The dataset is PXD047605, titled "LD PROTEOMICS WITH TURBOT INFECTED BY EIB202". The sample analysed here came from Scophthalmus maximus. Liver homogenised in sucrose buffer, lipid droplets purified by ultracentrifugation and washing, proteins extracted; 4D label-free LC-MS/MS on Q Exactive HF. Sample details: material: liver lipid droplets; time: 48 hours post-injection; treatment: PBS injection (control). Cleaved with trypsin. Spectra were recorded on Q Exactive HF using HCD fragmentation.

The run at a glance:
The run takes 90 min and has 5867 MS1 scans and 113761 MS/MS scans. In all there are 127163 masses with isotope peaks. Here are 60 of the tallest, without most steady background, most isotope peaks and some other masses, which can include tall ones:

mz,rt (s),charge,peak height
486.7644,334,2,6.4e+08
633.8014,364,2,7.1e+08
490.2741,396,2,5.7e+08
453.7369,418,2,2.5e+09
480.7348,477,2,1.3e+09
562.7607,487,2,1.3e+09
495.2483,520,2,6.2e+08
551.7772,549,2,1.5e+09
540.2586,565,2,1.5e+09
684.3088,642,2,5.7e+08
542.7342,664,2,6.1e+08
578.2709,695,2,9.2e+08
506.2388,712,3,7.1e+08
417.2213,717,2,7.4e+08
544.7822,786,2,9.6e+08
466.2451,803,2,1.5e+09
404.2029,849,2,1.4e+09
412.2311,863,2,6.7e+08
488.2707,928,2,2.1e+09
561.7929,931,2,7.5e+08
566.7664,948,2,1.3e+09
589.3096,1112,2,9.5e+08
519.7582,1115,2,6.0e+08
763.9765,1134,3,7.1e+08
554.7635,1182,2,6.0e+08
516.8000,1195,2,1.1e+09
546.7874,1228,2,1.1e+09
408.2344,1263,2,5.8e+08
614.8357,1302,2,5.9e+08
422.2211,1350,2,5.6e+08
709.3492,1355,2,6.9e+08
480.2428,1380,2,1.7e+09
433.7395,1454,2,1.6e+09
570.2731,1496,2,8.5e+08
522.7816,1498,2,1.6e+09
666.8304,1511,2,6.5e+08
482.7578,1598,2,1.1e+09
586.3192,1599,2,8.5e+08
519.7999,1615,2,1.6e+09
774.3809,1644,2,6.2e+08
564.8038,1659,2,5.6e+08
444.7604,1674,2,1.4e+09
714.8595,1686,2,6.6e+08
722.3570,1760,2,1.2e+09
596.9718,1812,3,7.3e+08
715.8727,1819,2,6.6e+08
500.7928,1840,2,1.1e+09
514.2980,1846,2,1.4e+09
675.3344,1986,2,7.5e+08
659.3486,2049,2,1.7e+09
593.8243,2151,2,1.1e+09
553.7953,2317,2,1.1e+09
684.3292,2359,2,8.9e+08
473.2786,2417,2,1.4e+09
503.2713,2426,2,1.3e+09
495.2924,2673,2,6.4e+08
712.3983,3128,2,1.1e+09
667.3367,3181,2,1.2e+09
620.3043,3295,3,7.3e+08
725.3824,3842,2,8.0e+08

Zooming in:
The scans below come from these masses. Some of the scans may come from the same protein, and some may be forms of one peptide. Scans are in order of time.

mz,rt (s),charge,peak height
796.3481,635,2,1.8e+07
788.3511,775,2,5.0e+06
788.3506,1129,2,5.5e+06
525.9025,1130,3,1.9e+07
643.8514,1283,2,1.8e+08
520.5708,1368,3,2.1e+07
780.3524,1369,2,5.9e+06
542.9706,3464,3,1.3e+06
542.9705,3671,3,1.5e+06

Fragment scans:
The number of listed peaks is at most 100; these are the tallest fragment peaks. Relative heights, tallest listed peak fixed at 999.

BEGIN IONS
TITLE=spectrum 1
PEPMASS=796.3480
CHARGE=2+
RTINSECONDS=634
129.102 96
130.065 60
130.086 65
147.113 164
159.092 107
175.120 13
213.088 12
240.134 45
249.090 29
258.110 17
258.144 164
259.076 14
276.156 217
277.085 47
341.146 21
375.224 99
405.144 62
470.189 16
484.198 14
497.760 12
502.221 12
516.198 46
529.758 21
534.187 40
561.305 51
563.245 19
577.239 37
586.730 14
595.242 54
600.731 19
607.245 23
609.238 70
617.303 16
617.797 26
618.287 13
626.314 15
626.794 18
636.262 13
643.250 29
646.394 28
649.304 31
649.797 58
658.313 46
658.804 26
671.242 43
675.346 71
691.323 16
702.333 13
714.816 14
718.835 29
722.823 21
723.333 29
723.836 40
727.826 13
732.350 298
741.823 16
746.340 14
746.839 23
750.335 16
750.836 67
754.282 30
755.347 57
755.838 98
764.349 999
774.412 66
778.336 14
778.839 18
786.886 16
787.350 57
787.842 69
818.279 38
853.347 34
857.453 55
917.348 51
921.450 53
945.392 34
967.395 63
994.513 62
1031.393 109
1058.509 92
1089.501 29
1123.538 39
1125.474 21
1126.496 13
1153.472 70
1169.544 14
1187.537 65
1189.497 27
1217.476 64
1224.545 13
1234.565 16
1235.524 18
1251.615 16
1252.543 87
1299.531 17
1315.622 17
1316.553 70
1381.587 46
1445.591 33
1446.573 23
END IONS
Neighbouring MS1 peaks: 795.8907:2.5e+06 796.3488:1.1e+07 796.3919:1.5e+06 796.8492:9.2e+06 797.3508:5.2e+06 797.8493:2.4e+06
Ranking:
* M[Oxidation]EQEHM[Oxidation]VNWVEK (prob. 0.99)
Fragment annotation: y1-H2O+ at 129.102 | y1-NH3+ at 130.086 | y1+ at 147.113 | Imm-W at 159.092 | b2-CH4SO+ at 213.088 | a2+ at 249.090 | internal EQ at 258.110 | y2-H2O+ at 258.144 | b2-H2O+ at 259.076 | y2+ at 276.156 | b2+ at 277.085 | b3-CH4SO+ at 341.146 | y3+ at 375.224 | b3+ at 405.144 | b4-CH4SO+ at 470.189 | y8-CH4SO++ at 497.760 | b8++ at 516.198 | y8++ at 529.758 | b4+ at 534.187 | y4+ at 561.305 | b9-NH3++ at 600.731 | b5-CH4SO+ at 607.245 | b9++ at 609.238 | y10-CH4SO++ at 626.314 | a5+ at 643.250 | y10-H2O++ at 649.304 | y10-NH3++ at 649.797 | y10++ at 658.313 | b5+ at 671.242 | y5+ at 675.346 | y11++ at 722.823 | b6-CH4SO+ at 754.282 | p-CH4SO++ at 764.349 | y6+ at 774.412 | p-H2O++ at 787.350 | p-NH3++ at 787.842 | b6+ at 818.279 | b7-CH4SO+ at 853.347 | y7-CH4SO+ at 857.453 | b7+ at 917.348 | y7+ at 921.450 | b8-CH4SO+ at 967.395 | y8-CH4SO+ at 994.513 | b8+ at 1031.393 | y8+ at 1058.509 | b9-CH4SO+ at 1153.472 | y9-H2O+ at 1169.544 | y9+ at 1187.537 | b9+ at 1217.476 | y10-CH4SO+ at 1251.615 | b10-CH4SO+ at 1252.543 | b10-NH3+ at 1299.531 | y10+ at 1315.622 | b10+ at 1316.553 | b11-CH4SO+ at 1381.587 | b11+ at 1445.591

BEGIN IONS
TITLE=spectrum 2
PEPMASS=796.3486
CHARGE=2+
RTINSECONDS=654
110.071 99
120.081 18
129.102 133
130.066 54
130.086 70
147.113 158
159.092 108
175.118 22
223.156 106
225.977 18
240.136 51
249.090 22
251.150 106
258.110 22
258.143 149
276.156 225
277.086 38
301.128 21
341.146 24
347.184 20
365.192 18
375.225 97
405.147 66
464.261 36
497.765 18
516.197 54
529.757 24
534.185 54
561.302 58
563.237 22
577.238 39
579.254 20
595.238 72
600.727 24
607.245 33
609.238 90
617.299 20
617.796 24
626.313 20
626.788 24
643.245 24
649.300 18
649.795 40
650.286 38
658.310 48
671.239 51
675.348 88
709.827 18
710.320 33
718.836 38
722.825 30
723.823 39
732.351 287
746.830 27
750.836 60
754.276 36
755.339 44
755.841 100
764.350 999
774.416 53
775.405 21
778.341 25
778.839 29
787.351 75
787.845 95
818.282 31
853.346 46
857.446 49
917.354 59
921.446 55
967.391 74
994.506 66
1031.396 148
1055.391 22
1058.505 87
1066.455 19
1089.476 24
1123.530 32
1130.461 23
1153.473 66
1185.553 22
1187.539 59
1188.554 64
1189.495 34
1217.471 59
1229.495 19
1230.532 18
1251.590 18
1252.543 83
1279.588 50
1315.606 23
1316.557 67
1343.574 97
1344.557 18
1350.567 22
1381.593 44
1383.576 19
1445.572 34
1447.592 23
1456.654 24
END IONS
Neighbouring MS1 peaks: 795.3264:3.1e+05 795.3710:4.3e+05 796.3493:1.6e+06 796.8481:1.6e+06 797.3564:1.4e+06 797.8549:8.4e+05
Same precursor as scan 1 and at about the same time. Recurring here: scan 1's y6+, y7+, y8+, y8++, y9+, y10+, y10++ and y11++.
Ranking:
* M[Oxidation]EQEHM[Oxidation]VNWVEK (prob. 0.99)
Fragment annotation: Imm-H at 110.071 | y1-H2O+ at 129.102 | y1-NH3+ at 130.086 | y1+ at 147.113 | Imm-W at 159.092 | a2+ at 249.090 | y2-H2O+ at 258.143 | y2+ at 276.156 | b2+ at 277.086 | b3-CH4SO+ at 341.146 | y3+ at 375.225 | b3+ at 405.147 | b8++ at 516.197 | y8++ at 529.757 | b4+ at 534.185 | y4+ at 561.302 | b9-NH3++ at 600.727 | b5-CH4SO+ at 607.245 | b9++ at 609.238 | y10-CH4SO++ at 626.313 | y10-H2O++ at 649.300 | y10-NH3++ at 649.795 | y10++ at 658.310 | b5+ at 671.239 | y5+ at 675.348 | y11++ at 722.825 | p-CH4SO++ at 764.350 | y6+ at 774.416 | p-H2O++ at 787.351 | p-NH3++ at 787.845 | b6+ at 818.282 | b7-CH4SO+ at 853.346 | y7-CH4SO+ at 857.446 | b7+ at 917.354 | y7+ at 921.446 | b8-CH4SO+ at 967.391 | y8-CH4SO+ at 994.506 | b8+ at 1031.396 | y8+ at 1058.505 | b9-CH4SO+ at 1153.473 | y9+ at 1187.539 | b9+ at 1217.471 | b10-CH4SO+ at 1252.543 | y10+ at 1315.606 | b10+ at 1316.557 | b11-CH4SO+ at 1381.593 | b11+ at 1445.572

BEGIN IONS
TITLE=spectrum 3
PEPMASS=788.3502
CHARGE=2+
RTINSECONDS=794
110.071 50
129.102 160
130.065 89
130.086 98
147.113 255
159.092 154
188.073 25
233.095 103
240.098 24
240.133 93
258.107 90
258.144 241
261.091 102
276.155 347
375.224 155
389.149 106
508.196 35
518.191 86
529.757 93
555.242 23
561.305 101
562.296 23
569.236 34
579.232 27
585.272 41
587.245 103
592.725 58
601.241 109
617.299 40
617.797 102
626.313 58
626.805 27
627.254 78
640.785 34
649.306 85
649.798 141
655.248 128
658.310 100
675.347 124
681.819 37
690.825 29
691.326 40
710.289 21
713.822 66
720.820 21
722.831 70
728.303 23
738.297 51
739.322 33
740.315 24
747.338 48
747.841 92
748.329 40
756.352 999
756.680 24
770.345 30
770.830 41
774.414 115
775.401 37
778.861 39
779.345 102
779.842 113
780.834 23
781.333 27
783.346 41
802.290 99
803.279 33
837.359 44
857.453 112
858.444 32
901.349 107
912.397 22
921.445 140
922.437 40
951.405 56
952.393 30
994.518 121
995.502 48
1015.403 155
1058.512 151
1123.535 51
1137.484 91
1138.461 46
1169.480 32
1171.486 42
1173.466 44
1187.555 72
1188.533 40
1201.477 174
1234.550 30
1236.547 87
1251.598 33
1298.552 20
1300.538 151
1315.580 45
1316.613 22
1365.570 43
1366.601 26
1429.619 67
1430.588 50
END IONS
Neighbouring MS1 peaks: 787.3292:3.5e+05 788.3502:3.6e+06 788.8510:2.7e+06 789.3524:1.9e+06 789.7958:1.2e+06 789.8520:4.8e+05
Relative to scan 1, the neutral mass is about 16.00 Da lighter. The peaks in common include scan 1's y5+, y6+, y7+, y8+, y8++, y9+, y10++ and y11++. Shifted by that mass: that scan's b2+ to 261.091, b3+ to 389.149, b4+ to 518.191, b5+ to 655.248, b6+ to 802.290.
Ranking:
* MEQEHM[Oxidation]VNWVEK (prob. 0.99)
Fragment annotation: Imm-H at 110.071 | y1-H2O+ at 129.102 | y1-NH3+ at 130.086 | y1+ at 147.113 | Imm-W at 159.092 | a2+ at 233.095 | internal EQ-H2O at 240.098 | internal EQ at 258.107 | y2-H2O+ at 258.144 | b2+ at 261.091 | y2+ at 276.155 | y3+ at 375.224 | b3+ at 389.149 | b8++ at 508.196 | b4+ at 518.191 | y8++ at 529.757 | y4+ at 561.305 | y9-H2O++ at 585.272 | b9-NH3++ at 592.725 | b9++ at 601.241 | y10-CH4SO++ at 626.313 | a5+ at 627.254 | y10-H2O++ at 649.306 | y10-NH3++ at 649.798 | b5+ at 655.248 | y10++ at 658.310 | y5+ at 675.347 | y11-H2O++ at 713.822 | y11++ at 722.831 | p-CH4SO++ at 756.352 | y6+ at 774.414 | p-H2O++ at 779.345 | p-NH3++ at 779.842 | b6+ at 802.290 | b7-CH4SO+ at 837.359 | y7-CH4SO+ at 857.453 | b7+ at 901.349 | y7+ at 921.445 | b8-CH4SO+ at 951.405 | b8+ at 1015.403 | y8+ at 1058.512 | b9-CH4SO+ at 1137.484 | y9+ at 1187.555 | b9+ at 1201.477 | b10-CH4SO+ at 1236.547 | b10+ at 1300.538

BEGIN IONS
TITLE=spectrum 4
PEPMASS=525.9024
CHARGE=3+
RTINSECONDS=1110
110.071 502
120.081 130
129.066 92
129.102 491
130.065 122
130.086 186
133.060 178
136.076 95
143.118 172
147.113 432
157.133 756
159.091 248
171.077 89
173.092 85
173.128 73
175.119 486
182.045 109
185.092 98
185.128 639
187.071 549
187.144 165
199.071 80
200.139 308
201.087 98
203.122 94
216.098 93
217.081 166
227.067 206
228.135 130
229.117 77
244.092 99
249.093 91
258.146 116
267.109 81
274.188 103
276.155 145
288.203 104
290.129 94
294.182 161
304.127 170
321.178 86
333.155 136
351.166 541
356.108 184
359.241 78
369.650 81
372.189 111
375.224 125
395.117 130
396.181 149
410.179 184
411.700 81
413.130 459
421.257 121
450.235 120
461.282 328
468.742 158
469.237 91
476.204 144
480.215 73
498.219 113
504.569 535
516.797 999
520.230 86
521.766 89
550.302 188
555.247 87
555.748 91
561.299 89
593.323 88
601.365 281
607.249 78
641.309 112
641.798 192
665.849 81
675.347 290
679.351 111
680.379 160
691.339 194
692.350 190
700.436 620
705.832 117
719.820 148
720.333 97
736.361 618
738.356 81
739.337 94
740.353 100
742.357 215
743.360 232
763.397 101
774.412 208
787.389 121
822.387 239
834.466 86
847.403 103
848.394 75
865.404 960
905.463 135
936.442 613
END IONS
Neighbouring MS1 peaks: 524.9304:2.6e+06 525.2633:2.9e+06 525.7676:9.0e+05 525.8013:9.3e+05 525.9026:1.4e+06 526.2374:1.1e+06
The same neutral mass as scan 3, at another charge, but 5 min later. A modification may sit on another residue here, which would move the fragments between the two sites. Recurring here: scan 3's y1+, y2+, y3+, y4+, y5+ and y6+.
Ranking:
* M[Oxidation]EQEHMVNWVEK (prob. 0.80)
* MEQEHM[Oxidation]VNWVEK (prob. 0.20)
Fragment annotation under the best match: Imm-H at 110.071 | y1-H2O+ at 129.102 | y1-NH3+ at 130.086 | y1+ at 147.113 | Imm-W at 159.091 | a2+ at 249.093 | y2-H2O+ at 258.146 | y2+ at 276.155 | y3+ at 375.224 | p-CH4SO+++ at 504.569 | p-NH3+++ at 520.230 | y8++ at 521.766 | y4+ at 561.299 | b5-CH4SO+ at 607.249 | y10-H2O++ at 641.309 | y10-NH3++ at 641.798 | y5+ at 675.347 | y11-H2O++ at 705.832 | y6+ at 774.412 | y7+ at 905.463
Further peaks fit a co-eluting peptide: LAEGEEFVR, charge 2, m/z 525.27; its peaks: y1+ at 175.119 | b2+ at 185.128 | y2+ at 274.188 | y3+ at 421.257 | y4+ at 550.302 | y6+ at 736.361 | y7+ at 865.404 | y8+ at 936.442

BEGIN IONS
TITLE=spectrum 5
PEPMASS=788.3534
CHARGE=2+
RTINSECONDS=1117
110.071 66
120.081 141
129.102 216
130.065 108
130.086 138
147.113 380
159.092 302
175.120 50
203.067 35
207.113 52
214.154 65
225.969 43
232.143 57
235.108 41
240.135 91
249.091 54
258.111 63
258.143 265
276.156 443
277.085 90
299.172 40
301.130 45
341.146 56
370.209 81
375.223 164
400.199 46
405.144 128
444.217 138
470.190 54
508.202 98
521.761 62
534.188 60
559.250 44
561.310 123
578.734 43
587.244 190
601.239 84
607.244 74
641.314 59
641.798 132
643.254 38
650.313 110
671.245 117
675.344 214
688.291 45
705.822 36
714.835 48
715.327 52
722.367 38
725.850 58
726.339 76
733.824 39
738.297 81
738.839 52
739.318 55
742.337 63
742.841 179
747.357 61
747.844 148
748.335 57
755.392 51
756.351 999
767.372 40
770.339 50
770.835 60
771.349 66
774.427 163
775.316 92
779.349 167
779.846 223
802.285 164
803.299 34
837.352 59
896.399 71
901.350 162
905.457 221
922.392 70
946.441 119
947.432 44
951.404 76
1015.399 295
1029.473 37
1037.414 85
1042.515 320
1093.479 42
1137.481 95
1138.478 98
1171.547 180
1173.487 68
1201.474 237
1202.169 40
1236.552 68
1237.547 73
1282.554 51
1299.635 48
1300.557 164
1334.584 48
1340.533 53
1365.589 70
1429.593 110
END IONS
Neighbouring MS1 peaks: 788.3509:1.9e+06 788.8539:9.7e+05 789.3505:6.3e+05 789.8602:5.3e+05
The same precursor as scan 3, but 5 min later. A modification may sit on another residue here, which would move the fragments between the two sites. Shared peaks include scan 3's b9+, b9++, b10+, y1+, y2+, y3+, y4+ and y5+.
Ranking:
* M[Oxidation]EQEHMVNWVEK (prob. 0.99)
Fragment annotation: Imm-H at 110.071 | y1-H2O+ at 129.102 | y1-NH3+ at 130.086 | y1+ at 147.113 | Imm-W at 159.092 | a2+ at 249.091 | y2-H2O+ at 258.143 | y2+ at 276.156 | b2+ at 277.085 | internal NW at 301.130 | b3-CH4SO+ at 341.146 | y3+ at 375.223 | internal VNW at 400.199 | b3+ at 405.144 | b4-CH4SO+ at 470.190 | b8++ at 508.202 | y8++ at 521.761 | b4+ at 534.188 | y4+ at 561.310 | b9++ at 601.239 | b5-CH4SO+ at 607.244 | y10-H2O++ at 641.314 | y10-NH3++ at 641.798 | a5+ at 643.254 | y10++ at 650.313 | b5+ at 671.245 | y5+ at 675.344 | y11-H2O++ at 705.822 | y11++ at 714.835 | p-CH4SO++ at 756.351 | p-H2O++ at 779.349 | p-NH3++ at 779.846 | b6+ at 802.285 | b7-CH4SO+ at 837.352 | b7+ at 901.350 | y7+ at 905.457 | b8-CH4SO+ at 951.404 | b8+ at 1015.399 | y8+ at 1042.515 | b9-CH4SO+ at 1137.481 | b9-CH4SO+ M+1 at 1138.478 | y9+ at 1171.547 | a9+ at 1173.487 | b9+ at 1201.474 | b10-CH4SO+ at 1236.552 | b10-CH4SO+ M+1 at 1237.547 | b10-H2O+ at 1282.554 | y10+ at 1299.635 | b10+ at 1300.557 | b11-CH4SO+ at 1365.589 | b11+ at 1429.593

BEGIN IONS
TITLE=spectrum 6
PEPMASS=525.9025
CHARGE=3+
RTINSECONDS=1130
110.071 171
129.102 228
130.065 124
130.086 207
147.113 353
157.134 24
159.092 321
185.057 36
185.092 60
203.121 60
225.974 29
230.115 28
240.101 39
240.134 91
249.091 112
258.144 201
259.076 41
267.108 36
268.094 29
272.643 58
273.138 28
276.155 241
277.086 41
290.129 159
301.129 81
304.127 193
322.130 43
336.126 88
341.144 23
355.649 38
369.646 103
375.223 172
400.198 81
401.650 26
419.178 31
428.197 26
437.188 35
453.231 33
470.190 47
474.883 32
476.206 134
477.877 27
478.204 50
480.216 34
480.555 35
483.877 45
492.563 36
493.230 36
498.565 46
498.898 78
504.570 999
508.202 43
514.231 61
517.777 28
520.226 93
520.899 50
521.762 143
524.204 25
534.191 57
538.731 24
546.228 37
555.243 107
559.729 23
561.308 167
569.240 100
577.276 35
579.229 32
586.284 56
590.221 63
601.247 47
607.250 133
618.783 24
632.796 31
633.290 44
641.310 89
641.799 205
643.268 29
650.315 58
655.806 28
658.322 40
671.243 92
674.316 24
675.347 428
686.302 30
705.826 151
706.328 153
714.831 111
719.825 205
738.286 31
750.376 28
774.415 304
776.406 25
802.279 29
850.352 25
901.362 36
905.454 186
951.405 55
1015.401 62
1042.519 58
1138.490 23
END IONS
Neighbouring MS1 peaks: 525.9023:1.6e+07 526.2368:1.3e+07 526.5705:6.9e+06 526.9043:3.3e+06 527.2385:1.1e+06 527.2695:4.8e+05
Same neutral mass as scan 3, at another charge, but 6 min later. A modification may sit on another residue here, which would move the fragments between the two sites. The peaks in common include scan 3's b8++, b9++, y1+, y2+, y3+, y4+, y5+ and y6+.
Ranking:
* M[Oxidation]EQEHMVNWVEK (prob. 0.99)
Fragment annotation: Imm-H at 110.071 | y1-H2O+ at 129.102 | y2-NH3++ at 130.065 | y1-NH3+ at 130.086 | y1+ at 147.113 | Imm-W at 159.092 | a2+ at 249.091 | y2-H2O+ at 258.144 | b2-H2O+ at 259.076 | internal EH at 267.108 | y4-NH3++ at 272.643 | y2+ at 276.155 | b2+ at 277.086 | internal NW at 301.129 | b5++ at 336.126 | b3-CH4SO+ at 341.144 | y3+ at 375.223 | internal VNW at 400.198 | b6++ at 401.650 | y7++ at 453.231 | b4-CH4SO+ at 470.190 | p-CH4SO+++ at 504.570 | b8++ at 508.202 | p-NH3+++ at 520.226 | y8++ at 521.762 | b4+ at 534.191 | y4+ at 561.308 | y9-H2O++ at 577.276 | y9++ at 586.284 | b9++ at 601.247 | b5-CH4SO+ at 607.250 | y10-H2O++ at 641.310 | y10-NH3++ at 641.799 | y10++ at 650.315 | y5-NH3+ at 658.322 | b5+ at 671.243 | y5+ at 675.347 | y11-H2O++ at 705.826 | y11-NH3++ at 706.328 | y11++ at 714.831 | b6-CH4SO+ at 738.286 | y6+ at 774.415 | b6+ at 802.279 | b7+ at 901.362 | y7+ at 905.454 | b8-CH4SO+ at 951.405 | b8+ at 1015.401 | y8+ at 1042.519

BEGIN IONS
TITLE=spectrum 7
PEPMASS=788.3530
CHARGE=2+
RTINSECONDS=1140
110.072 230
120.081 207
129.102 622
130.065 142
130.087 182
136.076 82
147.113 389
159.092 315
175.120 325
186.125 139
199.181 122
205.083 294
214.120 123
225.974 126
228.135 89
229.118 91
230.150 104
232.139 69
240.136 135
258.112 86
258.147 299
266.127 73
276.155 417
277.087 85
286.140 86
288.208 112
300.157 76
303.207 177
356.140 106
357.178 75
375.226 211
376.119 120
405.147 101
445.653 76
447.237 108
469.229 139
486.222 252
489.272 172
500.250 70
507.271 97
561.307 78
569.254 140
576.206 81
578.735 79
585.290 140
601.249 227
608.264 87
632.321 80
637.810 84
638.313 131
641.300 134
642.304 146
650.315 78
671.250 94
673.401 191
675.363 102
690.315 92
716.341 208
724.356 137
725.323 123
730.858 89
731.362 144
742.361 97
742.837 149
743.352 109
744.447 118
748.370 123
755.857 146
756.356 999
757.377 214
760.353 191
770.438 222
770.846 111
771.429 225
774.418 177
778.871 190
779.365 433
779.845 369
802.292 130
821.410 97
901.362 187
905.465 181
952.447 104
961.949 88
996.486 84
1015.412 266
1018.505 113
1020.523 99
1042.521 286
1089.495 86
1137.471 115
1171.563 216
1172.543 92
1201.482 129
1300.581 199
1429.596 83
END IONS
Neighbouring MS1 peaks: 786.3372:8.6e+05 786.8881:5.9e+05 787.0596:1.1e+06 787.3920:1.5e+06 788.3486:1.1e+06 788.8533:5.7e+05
The same precursor as scan 5 and at about the same time. Shared peaks include that scan's y1+, y2+, y3+, y4+, y7+, y8+, y9+ and y10++.
Ranking:
* M[Oxidation]EQEHMVNWVEK (prob. 0.99)
Fragment annotation: Imm-H at 110.072 | y1-H2O+ at 129.102 | y1-NH3+ at 130.087 | y1+ at 147.113 | Imm-W at 159.092 | y2-H2O+ at 258.147 | y2+ at 276.155 | b2+ at 277.087 | y3+ at 375.226 | b3+ at 405.147 | y4+ at 561.307 | b9++ at 601.249 | y10++ at 650.315 | b5+ at 671.250 | p-CH4SO++ at 756.356 | y6+ at 774.418 | p-NH3++ at 779.845 | b6+ at 802.292 | b7+ at 901.362 | y7+ at 905.465 | b8+ at 1015.412 | y8+ at 1042.521 | y9+ at 1171.563 | b9+ at 1201.482 | b11+ at 1429.596

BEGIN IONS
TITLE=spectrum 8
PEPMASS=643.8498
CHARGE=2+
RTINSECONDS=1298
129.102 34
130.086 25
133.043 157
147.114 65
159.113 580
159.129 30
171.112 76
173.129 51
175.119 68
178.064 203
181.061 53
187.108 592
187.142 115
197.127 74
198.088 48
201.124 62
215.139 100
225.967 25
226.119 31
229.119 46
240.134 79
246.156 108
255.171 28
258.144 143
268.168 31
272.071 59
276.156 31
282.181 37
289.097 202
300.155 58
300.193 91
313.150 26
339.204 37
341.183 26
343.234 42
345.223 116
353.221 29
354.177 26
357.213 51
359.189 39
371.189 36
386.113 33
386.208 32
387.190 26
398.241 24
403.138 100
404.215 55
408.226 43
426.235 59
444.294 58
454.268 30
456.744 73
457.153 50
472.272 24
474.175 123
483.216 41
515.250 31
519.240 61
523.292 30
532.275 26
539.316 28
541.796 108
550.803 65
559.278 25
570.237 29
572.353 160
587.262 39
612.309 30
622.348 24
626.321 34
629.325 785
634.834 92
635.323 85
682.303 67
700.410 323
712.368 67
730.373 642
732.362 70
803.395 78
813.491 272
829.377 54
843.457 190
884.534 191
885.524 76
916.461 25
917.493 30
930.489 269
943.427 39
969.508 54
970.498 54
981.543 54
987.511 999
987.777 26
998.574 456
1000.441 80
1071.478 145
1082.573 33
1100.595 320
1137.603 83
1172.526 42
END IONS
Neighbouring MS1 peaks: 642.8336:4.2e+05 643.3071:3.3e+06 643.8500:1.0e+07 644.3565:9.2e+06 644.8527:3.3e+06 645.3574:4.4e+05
Ranking:
* SVIGSITPQQEK (prob. 0.99)
Fragment annotation: y1-H2O+ at 129.102 | y1-NH3+ at 130.086 | y1+ at 147.114 | a2+ at 159.113 | internal IG at 171.112 | internal SI-CO at 173.129 | b2+ at 187.108 | internal SI at 201.124 | internal PQ at 226.119 | y2-H2O+ at 258.144 | y2+ at 276.156 | b3-H2O+ at 282.181 | b3+ at 300.193 | b4-H2O+ at 339.204 | internal PQQ at 354.177 | b4+ at 357.213 | y3-H2O+ at 386.208 | y3-NH3+ at 387.190 | y3+ at 404.215 | b5-H2O+ at 426.235 | y8-H2O++ at 456.744 | y4-NH3+ at 515.250 | y4+ at 532.275 | b6-H2O+ at 539.316 | y10-H2O++ at 541.796 | y10++ at 550.803 | y5+ at 629.325 | y6-H2O+ at 712.368 | y6+ at 730.373 | y7+ at 843.457 | y8+ at 930.489 | y9-H2O+ at 969.508 | y9+ at 987.511 | y10+ at 1100.595
Further peaks fit a co-eluting peptide: LTAGNFYGDAEK, charge 2, m/z 643.31; its peaks: b2+ at 215.139 | y5+ at 519.240 | y6+ at 682.303 | y7+ at 829.377 | y9+ at 1000.441 | y10+ at 1071.478 | y11+ at 1172.526

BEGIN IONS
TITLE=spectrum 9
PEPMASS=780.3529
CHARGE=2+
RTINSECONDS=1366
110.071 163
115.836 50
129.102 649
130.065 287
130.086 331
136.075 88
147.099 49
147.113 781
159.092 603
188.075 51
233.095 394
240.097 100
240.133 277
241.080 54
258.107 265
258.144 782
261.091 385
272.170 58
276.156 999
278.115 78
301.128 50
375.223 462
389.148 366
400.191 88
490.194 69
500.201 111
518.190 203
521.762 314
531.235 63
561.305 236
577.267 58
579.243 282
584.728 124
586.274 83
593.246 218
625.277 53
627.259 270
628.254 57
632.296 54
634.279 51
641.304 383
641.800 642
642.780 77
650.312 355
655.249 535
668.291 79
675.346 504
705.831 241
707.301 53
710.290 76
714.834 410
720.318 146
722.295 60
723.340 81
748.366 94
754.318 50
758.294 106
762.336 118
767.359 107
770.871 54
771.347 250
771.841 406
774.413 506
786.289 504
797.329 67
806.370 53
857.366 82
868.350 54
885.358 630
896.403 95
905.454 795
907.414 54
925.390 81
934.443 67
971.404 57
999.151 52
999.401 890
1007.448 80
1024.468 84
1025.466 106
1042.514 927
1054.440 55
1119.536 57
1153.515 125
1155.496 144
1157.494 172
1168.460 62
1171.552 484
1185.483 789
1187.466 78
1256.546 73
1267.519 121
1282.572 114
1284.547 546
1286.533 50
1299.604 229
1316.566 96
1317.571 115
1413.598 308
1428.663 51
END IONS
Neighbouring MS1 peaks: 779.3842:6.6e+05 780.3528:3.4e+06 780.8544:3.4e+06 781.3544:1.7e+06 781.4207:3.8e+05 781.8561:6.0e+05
Compared with scan 6, this peptide measures about 15.99 Da lighter. Shared peaks include that scan's y5+, y6+, y7+, y8+, y8++, y9++, y10++ and y11++. Moved by the same mass: scan 6's b2+ to 261.091, b4+ to 518.190, b5+ to 655.249, b6+ to 786.289, b7+ to 885.358.
Ranking:
* MEQEHMVNWVEK (prob. 0.99)
Fragment annotation: Imm-H at 110.071 | y1-H2O+ at 129.102 | y1-NH3+ at 130.086 | y1+ at 147.113 | Imm-W at 159.092 | a2+ at 233.095 | internal EQ-H2O at 240.097 | internal EQ at 258.107 | y2-H2O+ at 258.144 | b2+ at 261.091 | y2+ at 276.156 | internal NW at 301.128 | y3+ at 375.223 | b3+ at 389.148 | a4+ at 490.194 | b8++ at 500.201 | b4+ at 518.190 | y8++ at 521.762 | internal MVNW at 531.235 | y4+ at 561.305 | b9-NH3++ at 584.728 | y9++ at 586.274 | b9++ at 593.246 | a5+ at 627.259 | y10-H2O++ at 641.304 | y10-NH3++ at 641.800 | b10++ at 642.780 | y10++ at 650.312 | b5+ at 655.249 | y5+ at 675.346 | y11-H2O++ at 705.831 | b11++ at 707.301 | y11++ at 714.834 | a6+ at 758.294 | p-H2O++ at 771.347 | p-NH3++ at 771.841 | y6+ at 774.413 | b6+ at 786.289 | a7+ at 857.366 | b7+ at 885.358 | y7+ at 905.454 | a8+ at 971.404 | b8+ at 999.401 | y8+ at 1042.514 | b9-NH3+ at 1168.460 | y9+ at 1171.552 | b9+ at 1185.483 | a10+ at 1256.546 | b10-NH3+ at 1267.519 | y10-NH3+ at 1282.572 | b10+ at 1284.547 | y10+ at 1299.604 | b11+ at 1413.598 | y11+ at 1428.663

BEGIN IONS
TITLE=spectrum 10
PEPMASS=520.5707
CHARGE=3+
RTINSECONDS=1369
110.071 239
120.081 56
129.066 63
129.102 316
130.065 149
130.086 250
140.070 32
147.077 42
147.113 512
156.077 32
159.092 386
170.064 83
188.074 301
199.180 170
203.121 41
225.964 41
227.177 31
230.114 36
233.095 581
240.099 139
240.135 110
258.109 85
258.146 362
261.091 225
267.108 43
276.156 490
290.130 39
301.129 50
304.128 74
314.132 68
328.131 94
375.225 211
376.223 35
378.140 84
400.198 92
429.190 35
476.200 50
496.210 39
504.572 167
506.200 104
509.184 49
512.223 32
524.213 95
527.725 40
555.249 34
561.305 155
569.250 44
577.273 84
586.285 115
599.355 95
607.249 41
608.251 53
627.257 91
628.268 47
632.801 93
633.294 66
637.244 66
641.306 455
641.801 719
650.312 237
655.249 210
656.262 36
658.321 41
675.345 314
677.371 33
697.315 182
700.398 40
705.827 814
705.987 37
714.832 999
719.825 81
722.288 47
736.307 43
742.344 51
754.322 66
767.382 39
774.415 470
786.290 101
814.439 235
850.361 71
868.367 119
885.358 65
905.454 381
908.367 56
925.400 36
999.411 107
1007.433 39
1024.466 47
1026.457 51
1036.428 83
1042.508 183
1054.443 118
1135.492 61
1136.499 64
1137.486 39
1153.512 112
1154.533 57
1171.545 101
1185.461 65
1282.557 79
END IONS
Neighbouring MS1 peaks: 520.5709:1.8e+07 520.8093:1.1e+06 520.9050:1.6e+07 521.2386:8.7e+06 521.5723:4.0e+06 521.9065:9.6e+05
Same neutral mass as scan 9, in a different charge state and at about the same time. Recurring here: scan 9's y5+, y6+, y7+, y8+, y9+, y9++, y10++ and y11++.
Ranking:
* MEQEHMVNWVEK (prob. 0.99)
Fragment annotation: Imm-H at 110.071 | y1-H2O+ at 129.102 | y2-NH3++ at 130.065 | y1-NH3+ at 130.086 | y1+ at 147.113 | Imm-W at 159.092 | internal EQ-CO at 230.114 | a2+ at 233.095 | internal EQ-H2O at 240.099 | internal EQ at 258.109 | y2-H2O+ at 258.146 | b2+ at 261.091 | internal EH at 267.108 | y2+ at 276.156 | internal NW at 301.129 | b5++ at 328.131 | y3+ at 375.225 | internal VNW at 400.198 | internal EQEH at 524.213 | y4+ at 561.305 | y9-H2O++ at 577.273 | y9++ at 586.285 | a5+ at 627.257 | b5-H2O+ at 637.244 | y10-H2O++ at 641.306 | y10-NH3++ at 641.801 | y10++ at 650.312 | b5+ at 655.249 | y5-NH3+ at 658.321 | y5+ at 675.345 | y11-H2O++ at 705.827 | y11++ at 714.832 | y6+ at 774.415 | b6+ at 786.290 | b7+ at 885.358 | y7+ at 905.454 | b8+ at 999.411 | y8+ at 1042.508 | y9-NH3+ at 1154.533 | y9+ at 1171.545

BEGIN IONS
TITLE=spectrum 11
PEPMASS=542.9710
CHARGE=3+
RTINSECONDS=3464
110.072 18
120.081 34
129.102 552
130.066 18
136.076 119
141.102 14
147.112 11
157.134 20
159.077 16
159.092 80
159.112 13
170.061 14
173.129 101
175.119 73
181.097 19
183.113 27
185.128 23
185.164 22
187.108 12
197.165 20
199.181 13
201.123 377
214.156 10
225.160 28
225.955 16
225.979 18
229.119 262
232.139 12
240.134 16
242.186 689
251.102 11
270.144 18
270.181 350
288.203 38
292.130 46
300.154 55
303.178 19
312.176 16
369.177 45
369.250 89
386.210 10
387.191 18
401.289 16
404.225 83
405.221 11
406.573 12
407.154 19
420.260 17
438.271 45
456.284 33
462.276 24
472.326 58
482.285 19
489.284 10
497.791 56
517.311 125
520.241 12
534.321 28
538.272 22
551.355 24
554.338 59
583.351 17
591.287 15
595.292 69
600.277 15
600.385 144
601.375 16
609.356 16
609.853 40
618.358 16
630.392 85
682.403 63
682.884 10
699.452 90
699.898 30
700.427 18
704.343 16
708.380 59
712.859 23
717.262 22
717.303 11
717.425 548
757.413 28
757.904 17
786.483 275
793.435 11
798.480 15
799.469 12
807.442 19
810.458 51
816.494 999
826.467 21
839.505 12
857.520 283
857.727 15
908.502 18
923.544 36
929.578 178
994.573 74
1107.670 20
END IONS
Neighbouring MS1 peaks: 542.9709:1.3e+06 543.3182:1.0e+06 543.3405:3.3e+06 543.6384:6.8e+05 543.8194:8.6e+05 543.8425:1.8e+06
Ranking:
* LDYQIALQSLH[Carbamidomethyl]LR (prob. 0.90)
Fragment annotation: Imm-H at 110.072 | Imm-Y at 136.076 | y1+ at 175.119 | a2+ at 201.123 | b2+ at 229.119 | y2+ at 288.203 | y7++ at 462.276 | y3+ at 482.285 | y8-NH3++ at 489.284 | y8++ at 497.791 | b4+ at 520.241 | y9++ at 554.338 | y10-H2O++ at 609.356 | y10-NH3++ at 609.853 | y10++ at 618.358 | y5+ at 682.403 | y11++ at 699.898 | y12++ at 757.413 | y6-NH3+ at 793.435 | y6+ at 810.458 | y7+ at 923.544 | y8+ at 994.573 | y9+ at 1107.670

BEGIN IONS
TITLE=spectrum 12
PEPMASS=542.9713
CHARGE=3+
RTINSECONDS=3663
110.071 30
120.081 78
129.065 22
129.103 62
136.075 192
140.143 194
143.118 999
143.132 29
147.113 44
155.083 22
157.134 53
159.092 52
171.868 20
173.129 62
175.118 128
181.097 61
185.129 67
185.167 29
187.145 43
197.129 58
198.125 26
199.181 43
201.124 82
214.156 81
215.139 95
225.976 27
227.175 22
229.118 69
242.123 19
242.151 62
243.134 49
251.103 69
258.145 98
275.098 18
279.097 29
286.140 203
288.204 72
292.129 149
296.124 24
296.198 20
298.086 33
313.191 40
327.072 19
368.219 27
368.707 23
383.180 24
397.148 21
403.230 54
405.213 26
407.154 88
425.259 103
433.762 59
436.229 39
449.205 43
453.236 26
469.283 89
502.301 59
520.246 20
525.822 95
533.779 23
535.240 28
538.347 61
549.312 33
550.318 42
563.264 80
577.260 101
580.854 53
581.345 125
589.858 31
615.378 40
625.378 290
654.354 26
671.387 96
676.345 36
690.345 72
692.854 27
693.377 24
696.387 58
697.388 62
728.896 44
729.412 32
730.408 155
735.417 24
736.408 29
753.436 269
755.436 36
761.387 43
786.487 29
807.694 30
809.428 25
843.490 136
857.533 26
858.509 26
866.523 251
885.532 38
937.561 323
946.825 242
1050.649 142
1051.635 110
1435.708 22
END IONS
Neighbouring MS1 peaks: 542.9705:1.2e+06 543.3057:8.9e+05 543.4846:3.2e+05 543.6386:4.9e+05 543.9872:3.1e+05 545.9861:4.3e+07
Ranking:
* [Carbamidomethyl]-LDYQIALQSLHLR (prob. 0.85)
Fragment annotation: Imm-H at 110.071 | Imm-Y at 136.075 | a1+ at 143.118 | internal IA-CO at 157.134 | internal SL-CO at 173.129 | y1+ at 175.118 | internal IA at 185.129 | internal SL at 201.124 | internal QI-CO at 214.156 | internal QI at 242.151 | internal DY-CO at 251.103 | a2+ at 258.145 | internal DY at 279.097 | b2+ at 286.140 | y2+ at 288.204 | internal YQ at 292.129 | y5++ at 313.191 | y6-H2O++ at 368.219 | y6-NH3++ at 368.707 | internal YQI at 405.213 | internal DYQ at 407.154 | y3+ at 425.259 | y7++ at 433.762 | b3+ at 449.205 | y8++ at 469.283 | y9++ at 525.822 | y4+ at 538.347 | b4+ at 577.260 | y10-H2O++ at 580.854 | y10-NH3++ at 581.345 | y10++ at 589.858 | y5+ at 625.378 | y11++ at 671.387 | b5+ at 690.345 | y12++ at 728.896 | y6-H2O+ at 735.417 | y6-NH3+ at 736.408 | y6+ at 753.436 | b6+ at 761.387 | y7+ at 866.523 | y8+ at 937.561 | y9+ at 1050.649

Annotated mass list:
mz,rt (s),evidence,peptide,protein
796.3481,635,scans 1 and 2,M[Oxidation]EQEHM[Oxidation]VNWVEK,ATP synthase subunit b (A0A2U9C0A8)
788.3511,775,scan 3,MEQEHM[Oxidation]VNWVEK,ATP synthase subunit b (A0A2U9C0A8)
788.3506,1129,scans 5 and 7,M[Oxidation]EQEHMVNWVEK,ATP synthase subunit b (A0A2U9C0A8)
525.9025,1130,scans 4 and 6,M[Oxidation]EQEHMVNWVEK,ATP synthase subunit b (A0A2U9C0A8)
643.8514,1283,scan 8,SVIGSITPQQEK,ATP synthase subunit b (A0A2U9C0A8)
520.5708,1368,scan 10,MEQEHMVNWVEK,ATP synthase subunit b (A0A2U9C0A8)
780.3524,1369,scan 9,MEQEHMVNWVEK,ATP synthase subunit b (A0A2U9C0A8)
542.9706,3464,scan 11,LDYQIALQSLH[Carbamidomethyl]LR,ATP synthase subunit b (A0A2U9C0A8)
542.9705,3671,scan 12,[Carbamidomethyl]-LDYQIALQSLHLR,ATP synthase subunit b (A0A2U9C0A8)

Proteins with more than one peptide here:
- Scans 1, 2, 3, 4, 5, 6, 7, 8, 9, 10, 11 and 12: 3 peptides of ATP synthase subunit b (SMAX5B_014915, A0A2U9C0A8). These scans cover residues 193-229 of its 252 residues.